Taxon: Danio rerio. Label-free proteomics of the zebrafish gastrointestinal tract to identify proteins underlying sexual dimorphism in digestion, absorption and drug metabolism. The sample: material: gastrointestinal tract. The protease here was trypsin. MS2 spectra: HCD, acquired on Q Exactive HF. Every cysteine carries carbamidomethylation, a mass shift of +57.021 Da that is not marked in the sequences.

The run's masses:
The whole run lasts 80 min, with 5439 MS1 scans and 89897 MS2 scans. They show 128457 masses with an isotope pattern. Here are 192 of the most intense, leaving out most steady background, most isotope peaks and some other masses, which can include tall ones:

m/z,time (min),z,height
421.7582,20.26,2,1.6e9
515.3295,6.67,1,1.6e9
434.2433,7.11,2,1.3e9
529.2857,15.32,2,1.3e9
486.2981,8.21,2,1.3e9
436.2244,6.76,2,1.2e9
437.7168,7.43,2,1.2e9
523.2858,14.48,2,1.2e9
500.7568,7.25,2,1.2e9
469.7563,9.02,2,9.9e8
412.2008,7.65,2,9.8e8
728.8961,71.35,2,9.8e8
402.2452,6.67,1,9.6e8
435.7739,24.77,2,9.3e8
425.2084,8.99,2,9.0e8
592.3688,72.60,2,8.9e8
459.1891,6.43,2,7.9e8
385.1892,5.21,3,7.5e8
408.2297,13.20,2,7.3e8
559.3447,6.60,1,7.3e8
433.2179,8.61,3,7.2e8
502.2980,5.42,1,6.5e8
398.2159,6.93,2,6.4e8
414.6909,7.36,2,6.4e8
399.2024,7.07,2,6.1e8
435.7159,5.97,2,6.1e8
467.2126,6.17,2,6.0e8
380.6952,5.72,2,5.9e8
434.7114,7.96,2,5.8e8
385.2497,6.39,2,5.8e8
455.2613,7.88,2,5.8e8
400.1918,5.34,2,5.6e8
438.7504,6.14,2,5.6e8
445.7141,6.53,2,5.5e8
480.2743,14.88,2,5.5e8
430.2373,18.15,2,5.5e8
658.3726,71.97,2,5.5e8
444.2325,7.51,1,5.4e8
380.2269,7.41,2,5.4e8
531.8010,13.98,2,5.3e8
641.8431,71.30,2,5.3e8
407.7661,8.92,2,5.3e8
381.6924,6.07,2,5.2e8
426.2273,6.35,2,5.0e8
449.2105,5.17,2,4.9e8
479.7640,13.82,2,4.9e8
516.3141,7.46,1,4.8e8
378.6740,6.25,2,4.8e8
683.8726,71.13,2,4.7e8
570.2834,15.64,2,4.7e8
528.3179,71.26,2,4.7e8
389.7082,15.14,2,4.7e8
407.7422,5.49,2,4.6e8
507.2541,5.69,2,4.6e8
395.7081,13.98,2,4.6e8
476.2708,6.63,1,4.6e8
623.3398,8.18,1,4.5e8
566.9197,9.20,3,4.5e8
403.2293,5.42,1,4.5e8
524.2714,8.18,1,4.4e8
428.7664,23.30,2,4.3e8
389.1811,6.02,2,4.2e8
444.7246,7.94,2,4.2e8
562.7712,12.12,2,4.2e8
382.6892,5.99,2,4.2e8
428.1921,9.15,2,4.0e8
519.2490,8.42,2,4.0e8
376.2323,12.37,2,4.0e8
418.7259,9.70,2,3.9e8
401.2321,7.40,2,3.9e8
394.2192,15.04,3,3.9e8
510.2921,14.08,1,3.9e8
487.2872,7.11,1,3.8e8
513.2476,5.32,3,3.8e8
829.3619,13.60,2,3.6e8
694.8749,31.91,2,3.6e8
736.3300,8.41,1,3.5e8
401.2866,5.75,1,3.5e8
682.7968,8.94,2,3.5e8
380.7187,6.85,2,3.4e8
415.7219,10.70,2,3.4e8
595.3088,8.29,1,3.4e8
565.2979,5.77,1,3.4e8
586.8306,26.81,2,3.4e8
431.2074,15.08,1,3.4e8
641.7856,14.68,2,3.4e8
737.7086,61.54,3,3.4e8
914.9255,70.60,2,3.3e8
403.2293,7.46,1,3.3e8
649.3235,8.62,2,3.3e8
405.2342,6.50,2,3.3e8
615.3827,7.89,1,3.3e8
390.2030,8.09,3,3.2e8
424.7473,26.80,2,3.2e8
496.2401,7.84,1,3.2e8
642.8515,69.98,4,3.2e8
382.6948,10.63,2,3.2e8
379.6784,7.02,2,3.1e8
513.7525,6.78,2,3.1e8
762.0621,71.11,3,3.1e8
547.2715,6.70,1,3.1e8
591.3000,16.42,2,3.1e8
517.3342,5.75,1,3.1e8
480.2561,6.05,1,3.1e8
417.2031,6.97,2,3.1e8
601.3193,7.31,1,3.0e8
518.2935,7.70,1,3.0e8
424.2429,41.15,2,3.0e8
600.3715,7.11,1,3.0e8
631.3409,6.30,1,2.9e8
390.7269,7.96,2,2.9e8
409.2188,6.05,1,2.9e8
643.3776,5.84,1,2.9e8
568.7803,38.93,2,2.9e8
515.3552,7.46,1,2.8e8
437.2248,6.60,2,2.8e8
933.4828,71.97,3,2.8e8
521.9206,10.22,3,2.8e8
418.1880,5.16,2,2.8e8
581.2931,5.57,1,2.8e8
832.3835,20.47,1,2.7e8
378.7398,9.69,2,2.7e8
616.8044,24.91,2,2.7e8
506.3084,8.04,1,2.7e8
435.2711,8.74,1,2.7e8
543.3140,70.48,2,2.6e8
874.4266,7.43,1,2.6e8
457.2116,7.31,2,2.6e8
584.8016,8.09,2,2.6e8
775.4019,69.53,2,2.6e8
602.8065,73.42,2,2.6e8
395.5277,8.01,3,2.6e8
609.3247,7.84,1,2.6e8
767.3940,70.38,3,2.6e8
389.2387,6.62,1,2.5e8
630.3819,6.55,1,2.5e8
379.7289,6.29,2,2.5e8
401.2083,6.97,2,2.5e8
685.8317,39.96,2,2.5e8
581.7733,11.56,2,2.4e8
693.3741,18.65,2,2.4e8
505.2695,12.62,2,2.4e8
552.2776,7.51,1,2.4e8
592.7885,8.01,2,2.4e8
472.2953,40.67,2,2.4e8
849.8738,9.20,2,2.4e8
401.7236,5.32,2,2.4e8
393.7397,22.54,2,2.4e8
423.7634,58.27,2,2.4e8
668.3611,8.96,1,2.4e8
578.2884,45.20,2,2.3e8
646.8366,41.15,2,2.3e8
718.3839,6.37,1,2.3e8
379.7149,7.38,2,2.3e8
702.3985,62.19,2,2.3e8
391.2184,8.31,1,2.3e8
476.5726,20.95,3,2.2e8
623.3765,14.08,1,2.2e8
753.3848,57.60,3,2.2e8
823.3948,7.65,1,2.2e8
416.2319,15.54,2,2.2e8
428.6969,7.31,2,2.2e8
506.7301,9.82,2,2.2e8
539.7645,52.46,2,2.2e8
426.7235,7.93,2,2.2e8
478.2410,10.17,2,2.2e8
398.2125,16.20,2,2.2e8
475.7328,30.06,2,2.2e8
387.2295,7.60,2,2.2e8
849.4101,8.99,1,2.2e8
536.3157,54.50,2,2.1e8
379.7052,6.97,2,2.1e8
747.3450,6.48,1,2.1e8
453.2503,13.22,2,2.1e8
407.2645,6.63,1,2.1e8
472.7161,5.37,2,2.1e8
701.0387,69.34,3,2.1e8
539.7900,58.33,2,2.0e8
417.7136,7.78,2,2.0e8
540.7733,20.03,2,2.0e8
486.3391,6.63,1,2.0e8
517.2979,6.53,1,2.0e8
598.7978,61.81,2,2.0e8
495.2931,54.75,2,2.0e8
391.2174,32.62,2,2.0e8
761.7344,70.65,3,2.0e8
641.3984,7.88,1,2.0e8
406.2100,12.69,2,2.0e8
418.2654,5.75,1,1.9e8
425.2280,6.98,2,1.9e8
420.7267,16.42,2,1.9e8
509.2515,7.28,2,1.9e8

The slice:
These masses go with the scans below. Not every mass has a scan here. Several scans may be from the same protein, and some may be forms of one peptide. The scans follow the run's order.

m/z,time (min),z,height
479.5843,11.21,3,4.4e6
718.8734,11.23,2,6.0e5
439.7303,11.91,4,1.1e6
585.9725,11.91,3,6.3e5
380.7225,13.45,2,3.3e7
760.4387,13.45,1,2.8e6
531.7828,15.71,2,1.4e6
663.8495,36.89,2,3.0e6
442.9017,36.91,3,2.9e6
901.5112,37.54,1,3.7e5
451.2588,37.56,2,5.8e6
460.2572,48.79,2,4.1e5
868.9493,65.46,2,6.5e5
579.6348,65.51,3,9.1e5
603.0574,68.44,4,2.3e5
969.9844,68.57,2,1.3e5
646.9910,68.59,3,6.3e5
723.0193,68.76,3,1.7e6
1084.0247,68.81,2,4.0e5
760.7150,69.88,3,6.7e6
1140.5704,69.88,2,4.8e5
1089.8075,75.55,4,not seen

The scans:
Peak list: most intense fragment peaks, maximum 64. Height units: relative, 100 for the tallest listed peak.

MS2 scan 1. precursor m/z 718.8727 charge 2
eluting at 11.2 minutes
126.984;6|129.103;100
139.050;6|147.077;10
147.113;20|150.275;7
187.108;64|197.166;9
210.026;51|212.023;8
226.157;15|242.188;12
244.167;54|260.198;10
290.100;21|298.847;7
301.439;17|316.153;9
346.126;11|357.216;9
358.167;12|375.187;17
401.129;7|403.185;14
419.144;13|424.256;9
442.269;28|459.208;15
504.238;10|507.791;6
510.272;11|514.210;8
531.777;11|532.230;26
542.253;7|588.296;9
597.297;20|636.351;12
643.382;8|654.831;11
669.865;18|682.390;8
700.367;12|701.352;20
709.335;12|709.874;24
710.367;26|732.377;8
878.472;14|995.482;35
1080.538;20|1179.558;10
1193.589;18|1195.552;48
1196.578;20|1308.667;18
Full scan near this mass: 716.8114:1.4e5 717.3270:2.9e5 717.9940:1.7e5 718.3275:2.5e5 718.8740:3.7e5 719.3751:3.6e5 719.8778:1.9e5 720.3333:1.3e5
First choice: KIDSDLEGHPTPK [99%]
Ions assigned:
147.113 → y1 +K
244.167 → y2 +P
442.269 → y4 +PT
636.351 → y6 +GH
878.472 → y8 +LE
1080.538 → y10 +SD
654.831 → y12^2+ +ID
242.188 → b2 +KI
357.216 → b3 +D
995.482 → b9
1193.589 → b11 +PT
597.297 → b11^2+
129.103 → y1-H2O
226.157 → y2-H2O
424.256 → y4-H2O
542.253 → b5-NH3
588.296 → b11-H2O^2+
709.874 → precursor-H2O^2+
710.367 → precursor-NH3^2+
316.153 → int. IDS

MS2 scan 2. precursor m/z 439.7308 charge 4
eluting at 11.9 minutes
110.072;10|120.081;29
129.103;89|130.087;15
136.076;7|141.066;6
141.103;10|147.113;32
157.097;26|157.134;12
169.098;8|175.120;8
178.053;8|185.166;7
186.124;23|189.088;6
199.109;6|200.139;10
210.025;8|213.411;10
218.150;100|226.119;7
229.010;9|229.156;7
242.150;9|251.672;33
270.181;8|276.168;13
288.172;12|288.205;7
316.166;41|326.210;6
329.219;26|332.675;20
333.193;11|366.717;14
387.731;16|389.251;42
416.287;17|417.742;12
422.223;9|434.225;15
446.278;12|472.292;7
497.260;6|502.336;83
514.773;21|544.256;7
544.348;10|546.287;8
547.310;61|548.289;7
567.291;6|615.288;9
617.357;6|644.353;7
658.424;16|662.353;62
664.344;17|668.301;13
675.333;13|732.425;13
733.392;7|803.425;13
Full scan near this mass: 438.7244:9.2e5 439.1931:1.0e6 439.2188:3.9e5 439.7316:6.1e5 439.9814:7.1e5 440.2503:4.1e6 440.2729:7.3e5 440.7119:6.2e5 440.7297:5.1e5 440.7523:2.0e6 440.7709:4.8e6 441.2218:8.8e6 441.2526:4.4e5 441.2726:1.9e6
First choice: LAHKYDPQKEEELR [90%]
Ions assigned:
175.120 → y1 +R
288.205 → y2 +L
546.287 → y4 +EE
675.333 → y5 +E
803.425 → y6 +K
514.773 → y8^2+ +PQ
157.134 → a2
110.072 → immonium H
136.076 → immonium Y

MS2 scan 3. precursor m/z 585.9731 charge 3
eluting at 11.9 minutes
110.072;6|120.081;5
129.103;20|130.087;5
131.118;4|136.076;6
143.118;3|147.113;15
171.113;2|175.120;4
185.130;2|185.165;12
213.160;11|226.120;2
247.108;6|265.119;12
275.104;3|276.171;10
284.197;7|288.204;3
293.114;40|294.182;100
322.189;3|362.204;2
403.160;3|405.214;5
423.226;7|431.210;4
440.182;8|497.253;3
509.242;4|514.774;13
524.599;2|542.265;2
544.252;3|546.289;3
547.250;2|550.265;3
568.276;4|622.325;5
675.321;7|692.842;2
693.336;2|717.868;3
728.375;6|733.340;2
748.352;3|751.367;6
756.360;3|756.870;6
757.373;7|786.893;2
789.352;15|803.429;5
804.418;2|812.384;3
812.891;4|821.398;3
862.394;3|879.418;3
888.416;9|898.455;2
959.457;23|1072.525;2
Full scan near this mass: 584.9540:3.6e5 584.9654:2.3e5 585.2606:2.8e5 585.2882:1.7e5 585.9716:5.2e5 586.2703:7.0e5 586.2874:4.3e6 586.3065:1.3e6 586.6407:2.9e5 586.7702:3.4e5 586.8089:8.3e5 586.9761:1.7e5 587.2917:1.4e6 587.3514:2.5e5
The same neutral mass as scan 2, at another charge and at about the same time. The peaks in common include that scan's y1, y2, y4, y6 and y8^2+.
First choice: LAHKYDPQKEEELR [90%]
Ions assigned:
175.120 → y1 +R
288.204 → y2 +L
546.289 → y4 +EE
803.429 → y6 +KE
514.774 → y8^2+ +PQ
717.868 → y11^2+ +KYD
524.599 → y12^3+ +H
185.130 → b2 +LA
322.189 → b3 +H
728.375 → b6 +KYD
110.072 → immonium H
136.076 → immonium Y
Likely interfering peptide: EYQELM(ox)NTK/2 at m/z 586.27, with y1 147.113, b2 293.114, y3 362.204, y4 509.242, y5 622.325, y6 751.367

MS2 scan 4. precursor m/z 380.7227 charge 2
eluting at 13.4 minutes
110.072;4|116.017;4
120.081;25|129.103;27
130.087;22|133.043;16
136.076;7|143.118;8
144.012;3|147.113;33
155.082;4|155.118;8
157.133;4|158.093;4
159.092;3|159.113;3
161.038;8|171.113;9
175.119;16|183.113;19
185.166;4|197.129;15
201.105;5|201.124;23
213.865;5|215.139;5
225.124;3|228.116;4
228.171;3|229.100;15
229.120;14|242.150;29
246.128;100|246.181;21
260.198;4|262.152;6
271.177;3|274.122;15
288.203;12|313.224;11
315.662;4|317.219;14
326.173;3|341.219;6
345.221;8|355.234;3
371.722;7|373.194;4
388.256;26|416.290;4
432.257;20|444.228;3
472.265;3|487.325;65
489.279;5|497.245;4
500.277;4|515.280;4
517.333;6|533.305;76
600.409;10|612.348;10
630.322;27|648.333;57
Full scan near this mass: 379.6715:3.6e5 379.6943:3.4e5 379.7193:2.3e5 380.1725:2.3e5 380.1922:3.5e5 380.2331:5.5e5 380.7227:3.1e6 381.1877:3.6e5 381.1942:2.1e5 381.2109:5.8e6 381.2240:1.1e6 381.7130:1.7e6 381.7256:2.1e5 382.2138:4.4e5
First choice: CIVAAVK [99%]
Ions assigned:
147.113 → y1 +K
246.181 → y2 +V
317.219 → y3 +A
388.256 → y4 +A
487.325 → y5 +V
600.409 → y6 +I
274.122 → b2 +CI
373.194 → b3 +V
444.228 → b4 +A
129.103 → y1-H2O
130.087 → y1-NH3
228.171 → y2-H2O
133.043 → a1
246.128 → a2
371.722 → precursor-H2O^2+
242.150 → int. VAA
341.219 → int. VAAV
355.234 → int. IVAA

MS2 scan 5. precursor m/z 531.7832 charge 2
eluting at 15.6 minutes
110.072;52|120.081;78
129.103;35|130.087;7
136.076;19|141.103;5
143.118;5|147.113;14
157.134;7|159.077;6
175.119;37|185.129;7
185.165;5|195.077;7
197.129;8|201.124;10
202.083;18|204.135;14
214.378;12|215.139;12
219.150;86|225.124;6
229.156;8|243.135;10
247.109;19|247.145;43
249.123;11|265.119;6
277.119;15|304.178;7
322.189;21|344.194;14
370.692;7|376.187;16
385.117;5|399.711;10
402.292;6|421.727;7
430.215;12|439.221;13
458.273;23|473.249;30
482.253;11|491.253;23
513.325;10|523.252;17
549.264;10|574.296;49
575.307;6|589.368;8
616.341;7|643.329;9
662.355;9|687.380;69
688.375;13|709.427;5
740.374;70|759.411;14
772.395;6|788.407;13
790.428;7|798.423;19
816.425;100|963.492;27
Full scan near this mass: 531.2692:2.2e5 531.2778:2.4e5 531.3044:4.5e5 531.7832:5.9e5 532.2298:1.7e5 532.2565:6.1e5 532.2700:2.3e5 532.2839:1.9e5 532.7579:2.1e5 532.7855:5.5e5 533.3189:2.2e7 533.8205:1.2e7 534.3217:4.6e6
First choice: VFETLGPSGR [90%]; VFELTGPSGR [5%]
These differ by one swap of neighbours.
Ions assigned under the best match:
175.119 → y1 +R
473.249 → y5
687.380 → y7 +TL
344.194 → y7^2+
816.425 → y8 +E
963.492 → y9 +F
482.253 → y9^2+
247.145 → b2 +VF
376.187 → b3 +E
399.711 → y8-H2O^2+
219.150 → a2
197.129 → int. TL-H2O
215.139 → int. TL
249.123 → int. FE-CO
277.119 → int. FE
491.253 → int. FETL
120.081 → immonium F

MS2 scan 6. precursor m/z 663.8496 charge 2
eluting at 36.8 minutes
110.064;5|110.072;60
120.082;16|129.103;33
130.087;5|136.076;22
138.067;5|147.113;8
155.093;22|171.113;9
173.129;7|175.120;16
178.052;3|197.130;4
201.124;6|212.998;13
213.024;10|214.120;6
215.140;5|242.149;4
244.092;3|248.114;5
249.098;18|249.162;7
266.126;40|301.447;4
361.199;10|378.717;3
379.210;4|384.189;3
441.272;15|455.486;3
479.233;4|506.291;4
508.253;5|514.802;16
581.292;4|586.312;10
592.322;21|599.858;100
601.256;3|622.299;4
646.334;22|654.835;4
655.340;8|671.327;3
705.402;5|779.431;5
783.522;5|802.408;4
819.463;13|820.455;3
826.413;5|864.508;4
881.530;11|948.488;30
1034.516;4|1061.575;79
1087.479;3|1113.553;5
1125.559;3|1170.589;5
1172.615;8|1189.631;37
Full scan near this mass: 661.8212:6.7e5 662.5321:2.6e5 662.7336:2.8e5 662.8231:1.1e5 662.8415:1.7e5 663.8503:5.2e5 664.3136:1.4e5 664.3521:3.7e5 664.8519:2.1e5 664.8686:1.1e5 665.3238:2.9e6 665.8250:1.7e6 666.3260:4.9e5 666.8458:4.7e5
First choice: HQLENIGNFVR [99%]
Ions assigned:
175.120 → y1 +R
592.322 → y5
705.402 → y6 +I
948.488 → y8 +EN
1061.575 → y9 +L
1189.631 → y10 +Q
266.126 → b2 +HQ
379.210 → b3 +L
508.253 → b4 +E
622.299 → b5 +N
1172.615 → y10-NH3
586.312 → y10-H2O^2+
248.114 → b2-H2O
249.098 → b2-NH3
361.199 → b3-H2O
655.340 → precursor-NH3^2+
171.113 → int. IG
242.149 → int. QL
244.092 → int. EN
110.072 → immonium H
120.082 → immonium F

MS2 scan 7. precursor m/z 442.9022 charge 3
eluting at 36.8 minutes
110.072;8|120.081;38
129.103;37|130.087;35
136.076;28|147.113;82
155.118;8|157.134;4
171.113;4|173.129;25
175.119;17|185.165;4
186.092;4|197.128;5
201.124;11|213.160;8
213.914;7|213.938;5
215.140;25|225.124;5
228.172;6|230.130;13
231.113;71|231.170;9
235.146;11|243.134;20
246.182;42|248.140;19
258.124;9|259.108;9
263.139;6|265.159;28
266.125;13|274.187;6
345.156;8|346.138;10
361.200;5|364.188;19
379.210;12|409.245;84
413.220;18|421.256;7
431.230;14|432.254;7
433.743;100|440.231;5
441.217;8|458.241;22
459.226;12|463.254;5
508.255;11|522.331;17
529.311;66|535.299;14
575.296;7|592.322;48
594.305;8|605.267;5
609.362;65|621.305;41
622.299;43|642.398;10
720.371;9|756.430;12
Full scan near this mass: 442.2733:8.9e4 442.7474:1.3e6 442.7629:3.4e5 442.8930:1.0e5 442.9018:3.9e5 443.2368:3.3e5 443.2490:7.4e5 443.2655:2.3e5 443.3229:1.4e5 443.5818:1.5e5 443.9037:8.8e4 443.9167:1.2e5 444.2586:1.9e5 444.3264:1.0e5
The same neutral mass as scan 6, in a different charge state and at about the same time. Recurring here: scan 6's b2, b3, b4, b5, y1 and y5.
First choice: HQLENIGNFVR [99%]
Ions assigned:
175.119 → y1 +R
274.187 → y2 +V
421.256 → y3 +F
535.299 → y4 +N
592.322 → y5 +G
266.125 → b2 +HQ
379.210 → b3 +L
508.255 → b4 +E
622.299 → b5 +N
575.296 → y5-NH3
361.200 → b3-H2O
605.267 → b5-NH3
594.305 → a5
110.072 → immonium H
120.081 → immonium F

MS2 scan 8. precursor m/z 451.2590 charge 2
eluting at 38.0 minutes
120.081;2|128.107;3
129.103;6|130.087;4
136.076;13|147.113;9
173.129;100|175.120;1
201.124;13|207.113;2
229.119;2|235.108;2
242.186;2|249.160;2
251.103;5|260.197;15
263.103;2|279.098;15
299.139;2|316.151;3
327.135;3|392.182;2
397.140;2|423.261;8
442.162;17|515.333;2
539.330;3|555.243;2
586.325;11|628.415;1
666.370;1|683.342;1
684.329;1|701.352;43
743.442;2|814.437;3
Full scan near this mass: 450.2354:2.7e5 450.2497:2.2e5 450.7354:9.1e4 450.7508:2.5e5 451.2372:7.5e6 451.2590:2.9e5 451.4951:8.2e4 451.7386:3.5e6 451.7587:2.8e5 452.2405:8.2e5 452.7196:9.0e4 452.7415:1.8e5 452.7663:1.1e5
First choice: ASDLLNLR [90%]
Ions assigned:
175.120 → y1 +R
515.333 → y4 +LNL
628.415 → y5 +L
743.442 → y6 +D

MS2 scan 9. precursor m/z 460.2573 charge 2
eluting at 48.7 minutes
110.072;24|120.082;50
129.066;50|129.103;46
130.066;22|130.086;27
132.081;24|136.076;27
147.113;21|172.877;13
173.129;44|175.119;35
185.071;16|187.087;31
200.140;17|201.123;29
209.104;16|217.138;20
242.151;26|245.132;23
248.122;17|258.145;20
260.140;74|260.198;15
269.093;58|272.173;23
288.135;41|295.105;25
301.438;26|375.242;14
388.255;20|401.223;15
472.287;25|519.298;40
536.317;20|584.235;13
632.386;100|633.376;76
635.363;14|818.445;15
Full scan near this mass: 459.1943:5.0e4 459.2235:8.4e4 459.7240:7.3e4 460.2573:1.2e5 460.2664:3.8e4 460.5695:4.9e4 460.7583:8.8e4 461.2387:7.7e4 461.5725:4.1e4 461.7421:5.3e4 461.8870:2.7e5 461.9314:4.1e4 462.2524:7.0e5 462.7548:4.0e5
First choice: TWIMLQK [99%]
Ions assigned:
147.113 → y1 +K
388.255 → y3 +LQ
519.298 → y4 +M
632.386 → y5 +I
818.445 → y6 +W
288.135 → b2 +TW
401.223 → b3 +I
129.103 → y1-H2O
130.086 → y1-NH3
258.145 → y2-NH3
260.140 → a2

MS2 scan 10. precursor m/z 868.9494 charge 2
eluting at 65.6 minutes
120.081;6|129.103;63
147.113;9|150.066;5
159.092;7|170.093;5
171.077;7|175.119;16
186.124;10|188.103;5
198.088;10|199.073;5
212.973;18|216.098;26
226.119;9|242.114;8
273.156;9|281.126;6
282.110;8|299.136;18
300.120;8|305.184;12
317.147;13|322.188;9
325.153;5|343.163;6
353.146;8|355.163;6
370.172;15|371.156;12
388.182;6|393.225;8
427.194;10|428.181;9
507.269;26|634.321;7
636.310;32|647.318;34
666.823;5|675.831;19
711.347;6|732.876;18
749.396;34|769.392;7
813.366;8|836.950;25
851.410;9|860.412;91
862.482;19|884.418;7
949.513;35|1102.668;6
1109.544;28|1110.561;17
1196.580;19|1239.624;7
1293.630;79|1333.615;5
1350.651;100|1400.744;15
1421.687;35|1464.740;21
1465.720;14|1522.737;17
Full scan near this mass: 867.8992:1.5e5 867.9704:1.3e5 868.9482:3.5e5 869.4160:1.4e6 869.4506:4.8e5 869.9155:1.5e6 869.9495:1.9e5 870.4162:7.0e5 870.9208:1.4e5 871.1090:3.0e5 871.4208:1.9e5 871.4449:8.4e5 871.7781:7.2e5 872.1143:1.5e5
First choice: SGKPQELLDM(ox)FGISAK [90%]
Ions assigned:
147.113 → y1 +K
305.184 → y3 +SA
769.392 → y7
884.418 → y8 +D
1239.624 → y11 +ELL
1464.740 → y13 +PQ
732.876 → y13^2+
273.156 → b3 +SGK
129.103 → y1-H2O
1350.651 → y12-NH3
675.831 → y12-NH3^2+
1400.744 → y13-CH4SO
836.950 → precursor-CH4SO^2+
120.081 → immonium F
Likely interfering peptide: QSTAGPSCSLLENAFR/2 at m/z 869.42, with y1 175.119, b2 216.098, b3 317.147, y2 322.188, b4 388.182, y3 393.225, y4 507.269, y5 636.310, y6 749.396, y7 862.482, y8 949.513, y9 1109.544, y10 1196.580, y11 1293.630, y13 1421.687, y14 1522.737

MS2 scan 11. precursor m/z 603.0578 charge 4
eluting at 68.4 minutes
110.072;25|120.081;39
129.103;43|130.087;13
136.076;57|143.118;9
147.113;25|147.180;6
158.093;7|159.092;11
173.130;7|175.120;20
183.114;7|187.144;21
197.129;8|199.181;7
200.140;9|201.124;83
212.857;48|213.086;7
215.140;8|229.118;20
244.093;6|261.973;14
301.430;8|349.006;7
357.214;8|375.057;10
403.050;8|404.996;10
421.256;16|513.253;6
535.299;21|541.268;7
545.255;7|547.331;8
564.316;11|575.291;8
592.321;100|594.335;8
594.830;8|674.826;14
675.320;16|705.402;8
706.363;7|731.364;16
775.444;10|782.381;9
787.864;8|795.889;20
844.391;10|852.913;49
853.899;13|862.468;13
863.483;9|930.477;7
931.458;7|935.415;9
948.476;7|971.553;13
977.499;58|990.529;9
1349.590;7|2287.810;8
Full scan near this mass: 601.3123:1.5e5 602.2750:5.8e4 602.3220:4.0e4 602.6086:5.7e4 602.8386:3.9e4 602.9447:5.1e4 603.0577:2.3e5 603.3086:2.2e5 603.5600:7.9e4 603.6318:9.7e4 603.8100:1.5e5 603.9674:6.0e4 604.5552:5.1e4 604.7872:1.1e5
Relative to scan 7, this peptide measures about 1082.52 Da heavier. Shared peaks include scan 7's y1, y3, y4 and y5.
First choice: KIN(deam)NSPQNWHQLENIGNFVR [80%]; KINN(deam)SPQNWHQLENIGNFVR [5%]; none of these [15%]
Same sequence; the site is what is uncertain.
Ions assigned under the best match:
175.120 → y1 +R
421.256 → y3 +FV
535.299 → y4 +N
592.321 → y5 +G
705.402 → y6 +I
357.214 → b3 +KIN(deam)
674.826 → b11^2+
731.364 → b12^2+ +L
795.889 → b13^2+ +E
852.913 → b14^2+ +N
158.093 → y1-NH3
575.291 → y5-NH3
930.477 → y8-H2O
931.458 → y8-NH3
541.268 → b5-NH3
844.391 → b14-NH3^2+
110.072 → immonium H
120.081 → immonium F
159.092 → immonium W

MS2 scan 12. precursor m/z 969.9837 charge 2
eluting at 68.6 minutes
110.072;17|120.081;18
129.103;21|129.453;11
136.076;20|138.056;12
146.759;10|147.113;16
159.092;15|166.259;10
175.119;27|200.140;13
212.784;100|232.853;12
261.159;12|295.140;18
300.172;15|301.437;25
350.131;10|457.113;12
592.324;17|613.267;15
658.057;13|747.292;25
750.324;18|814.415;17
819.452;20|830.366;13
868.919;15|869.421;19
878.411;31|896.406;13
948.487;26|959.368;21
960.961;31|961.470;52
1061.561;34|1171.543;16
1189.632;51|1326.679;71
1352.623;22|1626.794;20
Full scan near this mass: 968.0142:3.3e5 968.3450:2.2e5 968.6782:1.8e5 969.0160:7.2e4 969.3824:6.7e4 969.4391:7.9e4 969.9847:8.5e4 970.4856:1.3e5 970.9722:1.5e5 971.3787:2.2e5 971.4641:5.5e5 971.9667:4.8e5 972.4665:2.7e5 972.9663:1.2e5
Against scan 6, this peptide measures about 612.27 Da heavier. Shared peaks include that scan's y1, y5, y8, y9 and y10.
First choice: SPQNWHQLENIGNFVR [99%]
Ions assigned:
175.119 → y1 +R
592.324 → y5
819.452 → y7 +NI
948.487 → y8 +E
1061.561 → y9 +L
1189.632 → y10 +Q
1326.679 → y11 +H
1626.794 → y13 +NW
613.267 → b5
750.324 → b6 +H
868.919 → y14-H2O^2+
869.421 → y14-NH3^2+
295.140 → b3-H2O
960.961 → precursor-H2O^2+
961.470 → precursor-NH3^2+
110.072 → immonium H
120.081 → immonium F
159.092 → immonium W

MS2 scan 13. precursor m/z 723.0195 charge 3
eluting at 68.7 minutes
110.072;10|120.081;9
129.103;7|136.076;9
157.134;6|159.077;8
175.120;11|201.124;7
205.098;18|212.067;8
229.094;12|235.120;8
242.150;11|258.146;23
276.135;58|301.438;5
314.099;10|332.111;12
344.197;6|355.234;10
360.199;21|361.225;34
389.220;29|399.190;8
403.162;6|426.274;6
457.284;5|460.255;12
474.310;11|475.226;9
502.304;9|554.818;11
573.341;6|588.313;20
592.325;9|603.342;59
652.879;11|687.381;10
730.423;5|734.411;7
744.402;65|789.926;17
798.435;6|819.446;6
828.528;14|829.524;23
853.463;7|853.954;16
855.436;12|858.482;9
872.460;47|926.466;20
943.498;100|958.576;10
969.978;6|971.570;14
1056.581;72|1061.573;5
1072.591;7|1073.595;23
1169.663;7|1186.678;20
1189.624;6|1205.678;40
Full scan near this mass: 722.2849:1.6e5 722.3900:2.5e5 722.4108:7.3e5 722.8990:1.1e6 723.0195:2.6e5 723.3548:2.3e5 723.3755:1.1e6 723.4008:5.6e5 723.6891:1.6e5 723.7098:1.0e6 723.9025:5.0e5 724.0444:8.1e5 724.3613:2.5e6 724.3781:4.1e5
Compared with scan 12, this peptide measures about 228.08 Da heavier. Recurring here: that scan's y1, y5, y7, y9 and y10.
First choice: NNSPQNWHQLENIGNFVR [85%]; none of these [15%]
Ions assigned:
175.120 → y1 +R
592.325 → y5
819.446 → y7 +NI
1061.573 → y9 +LE
1189.624 → y10 +Q
926.466 → y15^2+
969.978 → y16^2+ +S
229.094 → b2 +NN
212.067 → b2-NH3
110.072 → immonium H
120.081 → immonium F

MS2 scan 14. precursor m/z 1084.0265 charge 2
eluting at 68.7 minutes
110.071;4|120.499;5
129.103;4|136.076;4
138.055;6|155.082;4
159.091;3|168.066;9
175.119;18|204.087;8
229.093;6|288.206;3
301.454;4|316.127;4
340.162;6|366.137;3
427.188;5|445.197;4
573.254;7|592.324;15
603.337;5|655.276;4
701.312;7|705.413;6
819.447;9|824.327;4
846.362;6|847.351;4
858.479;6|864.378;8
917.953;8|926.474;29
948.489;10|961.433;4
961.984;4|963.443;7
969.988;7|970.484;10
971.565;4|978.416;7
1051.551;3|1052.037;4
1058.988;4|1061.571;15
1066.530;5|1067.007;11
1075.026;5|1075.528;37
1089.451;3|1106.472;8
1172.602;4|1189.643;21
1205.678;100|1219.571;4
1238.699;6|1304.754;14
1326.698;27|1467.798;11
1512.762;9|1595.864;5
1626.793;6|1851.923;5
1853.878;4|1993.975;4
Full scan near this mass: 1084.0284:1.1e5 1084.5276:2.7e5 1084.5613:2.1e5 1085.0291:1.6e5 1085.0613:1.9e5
Same neutral mass as scan 13, at another charge and at about the same time. Shared peaks include scan 13's b2, y1, y5, y7, y9, y10, y15^2+ and y16^2+.
First choice: NNSPQNWHQLENIGNFVR [99%]
Ions assigned:
175.119 → y1 +R
592.324 → y5
705.413 → y6 +I
819.447 → y7 +N
948.489 → y8 +E
1061.571 → y9 +L
1189.643 → y10 +Q
1326.698 → y11 +H
1512.762 → y12 +W
1626.793 → y13 +N
1851.923 → y15 +PQ
926.474 → y15^2+
969.988 → y16^2+ +S
229.093 → b2 +NN
316.127 → b3 +S
655.276 → b6 +PQN
978.416 → b8 +WH
1106.472 → b9 +Q
1219.571 → b10 +L
1172.602 → y10-NH3
917.953 → y15-NH3^2+
824.327 → b7-NH3
1089.451 → b9-NH3
1075.026 → precursor-H2O^2+
1075.528 → precursor-NH3^2+
340.162 → int. PQN
110.071 → immonium H
159.091 → immonium W
970.484 → y16^2+ M+1

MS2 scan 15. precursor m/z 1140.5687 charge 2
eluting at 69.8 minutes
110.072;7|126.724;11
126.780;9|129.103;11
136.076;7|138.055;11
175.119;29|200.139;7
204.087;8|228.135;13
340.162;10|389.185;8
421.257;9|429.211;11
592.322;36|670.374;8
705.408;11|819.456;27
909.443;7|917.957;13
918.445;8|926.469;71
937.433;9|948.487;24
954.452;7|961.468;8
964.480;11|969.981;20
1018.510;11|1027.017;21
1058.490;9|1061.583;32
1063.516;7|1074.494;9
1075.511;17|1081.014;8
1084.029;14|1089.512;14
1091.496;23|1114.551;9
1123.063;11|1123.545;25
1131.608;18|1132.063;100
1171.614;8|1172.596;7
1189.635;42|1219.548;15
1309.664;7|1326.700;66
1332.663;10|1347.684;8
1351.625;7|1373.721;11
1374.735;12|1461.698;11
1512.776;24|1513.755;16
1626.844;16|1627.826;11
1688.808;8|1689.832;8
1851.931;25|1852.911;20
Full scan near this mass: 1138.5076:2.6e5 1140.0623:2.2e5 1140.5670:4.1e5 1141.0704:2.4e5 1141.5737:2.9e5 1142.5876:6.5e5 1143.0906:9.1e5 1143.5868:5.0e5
Relative to scan 14, this peptide measures about 113.08 Da heavier. Recurring here: scan 14's y8, y9, y10, y11, y12, y15, y15^2+ and y16^2+. Moved by the same mass: scan 14's b3 to 429.211 (b4 here), b8 to 1091.496 (b9 here), b9 to 1219.548 (b10 here), b10 to 1332.663 (b11 here).
First choice: INNSPQNWHQLENIGNFVR [99%]
Ions assigned:
175.119 → y1 +R
421.257 → y3 +FV
592.322 → y5 +GN
705.408 → y6 +I
819.456 → y7 +N
948.487 → y8 +E
1061.583 → y9 +L
1189.635 → y10 +Q
1326.700 → y11 +H
1512.776 → y12 +W
1626.844 → y13 +N
1851.931 → y15 +PQ
926.469 → y15^2+
969.981 → y16^2+ +S
1027.017 → y17^2+ +N
1084.029 → y18^2+ +N
228.135 → b2 +IN
429.211 → b4 +NS
954.452 → b8
1091.496 → b9 +H
1219.548 → b10 +Q
1332.663 → b11 +L
1461.698 → b12 +E
1688.808 → b14 +NI
1171.614 → y10-H2O
1172.596 → y10-NH3
1309.664 → y11-NH3
917.957 → y15-NH3^2+
961.468 → y16-NH3^2+
1018.510 → y17-NH3^2+
1075.511 → y18-NH3^2+
937.433 → b8-NH3
1074.494 → b9-NH3
200.139 → a2
1063.516 → a9
1132.063 → precursor-NH3^2+
340.162 → int. PQN
110.072 → immonium H

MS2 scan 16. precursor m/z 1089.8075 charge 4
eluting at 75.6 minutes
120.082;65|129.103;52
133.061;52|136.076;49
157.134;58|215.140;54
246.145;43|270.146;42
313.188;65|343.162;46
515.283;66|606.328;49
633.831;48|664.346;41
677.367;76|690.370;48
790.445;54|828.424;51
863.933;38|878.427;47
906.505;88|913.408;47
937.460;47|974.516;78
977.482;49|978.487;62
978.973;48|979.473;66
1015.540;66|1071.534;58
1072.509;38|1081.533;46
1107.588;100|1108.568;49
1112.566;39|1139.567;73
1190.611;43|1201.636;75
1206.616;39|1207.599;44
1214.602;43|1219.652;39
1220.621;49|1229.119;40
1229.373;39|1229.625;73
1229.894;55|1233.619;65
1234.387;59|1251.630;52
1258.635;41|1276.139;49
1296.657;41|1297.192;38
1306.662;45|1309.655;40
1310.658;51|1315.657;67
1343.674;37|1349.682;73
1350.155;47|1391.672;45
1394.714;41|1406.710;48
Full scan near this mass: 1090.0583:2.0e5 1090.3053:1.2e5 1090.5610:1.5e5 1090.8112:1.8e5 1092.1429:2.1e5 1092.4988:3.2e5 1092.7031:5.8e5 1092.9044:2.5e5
First choice: AIQEYGLKPHEIFEANDLFENVNHTQVQSTLIALAGM(ox)AK [90%]
Ions assigned:
606.328 → y6
677.367 → y7 +A
790.445 → y8 +I
1219.652 → y12
1258.635 → y23^2+
1315.657 → y24^2+ +N
313.188 → b3 +AIQ
633.831 → b11^2+
690.370 → b12^2+ +I
828.424 → b14^2+ +FE
863.933 → b15^2+ +A
978.487 → b17^2+ +ND
1108.568 → b19^2+ +LF
129.103 → y1-H2O
1306.662 → y24-H2O^2+
1406.710 → y26-H2O^2+
157.134 → a2
343.162 → int. NDL
120.082 → immonium F
136.076 → immonium Y

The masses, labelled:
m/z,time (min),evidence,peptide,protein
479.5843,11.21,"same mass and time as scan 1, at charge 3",KIDSDLEGHPTPK,tktb
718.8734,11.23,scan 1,KIDSDLEGHPTPK,tktb
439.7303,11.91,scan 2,LAHKYDPQKEEELR,cnn1b
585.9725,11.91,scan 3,LAHKYDPQKEEELR,cnn1b
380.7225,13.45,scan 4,CIVAAVK,tktb
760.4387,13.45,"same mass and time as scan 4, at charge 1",CIVAAVK,tktb
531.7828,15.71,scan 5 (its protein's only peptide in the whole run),VFETLGPSGR,mapk6 (rests on one peptide)
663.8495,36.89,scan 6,HQLENIGNFVR,cnn1b
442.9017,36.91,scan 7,HQLENIGNFVR,cnn1b
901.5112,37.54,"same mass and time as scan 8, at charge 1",ASDLLNLR,tktb
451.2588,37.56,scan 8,ASDLLNLR,tktb
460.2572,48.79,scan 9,TWIMLQK,aoc1
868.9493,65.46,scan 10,SGKPQELLDM(ox)FGISAK,tktb
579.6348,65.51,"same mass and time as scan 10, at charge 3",SGKPQELLDM(ox)FGISAK,tktb
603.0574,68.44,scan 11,KIN(deam)NSPQNWHQLENIGNFVR (site uncertain),cnn1b
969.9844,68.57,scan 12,SPQNWHQLENIGNFVR,cnn1b
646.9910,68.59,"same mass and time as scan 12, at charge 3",SPQNWHQLENIGNFVR,cnn1b
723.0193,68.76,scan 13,NNSPQNWHQLENIGNFVR,cnn1b
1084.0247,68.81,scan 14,NNSPQNWHQLENIGNFVR,cnn1b
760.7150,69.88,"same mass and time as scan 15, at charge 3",INNSPQNWHQLENIGNFVR,cnn1b
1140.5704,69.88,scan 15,INNSPQNWHQLENIGNFVR,cnn1b
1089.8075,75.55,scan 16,AIQEYGLKPHEIFEANDLFENVNHTQVQSTLIALAGM(ox)AK,cnn1b

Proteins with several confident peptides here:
- Scans 1, 4, 8 and 10: 4 peptides of transketolase (tktb, Q6PHI8). These scans cover residues 93-113 and 598-620 of its 625 residues.
- Scans 2, 3, 6, 7, 11, 12, 13, 14, 15 and 16: 7 peptides of Calponin (cnn1b, A0A0R4IGU0). These scans cover residues 21-34 and 73-131 of its 296 residues.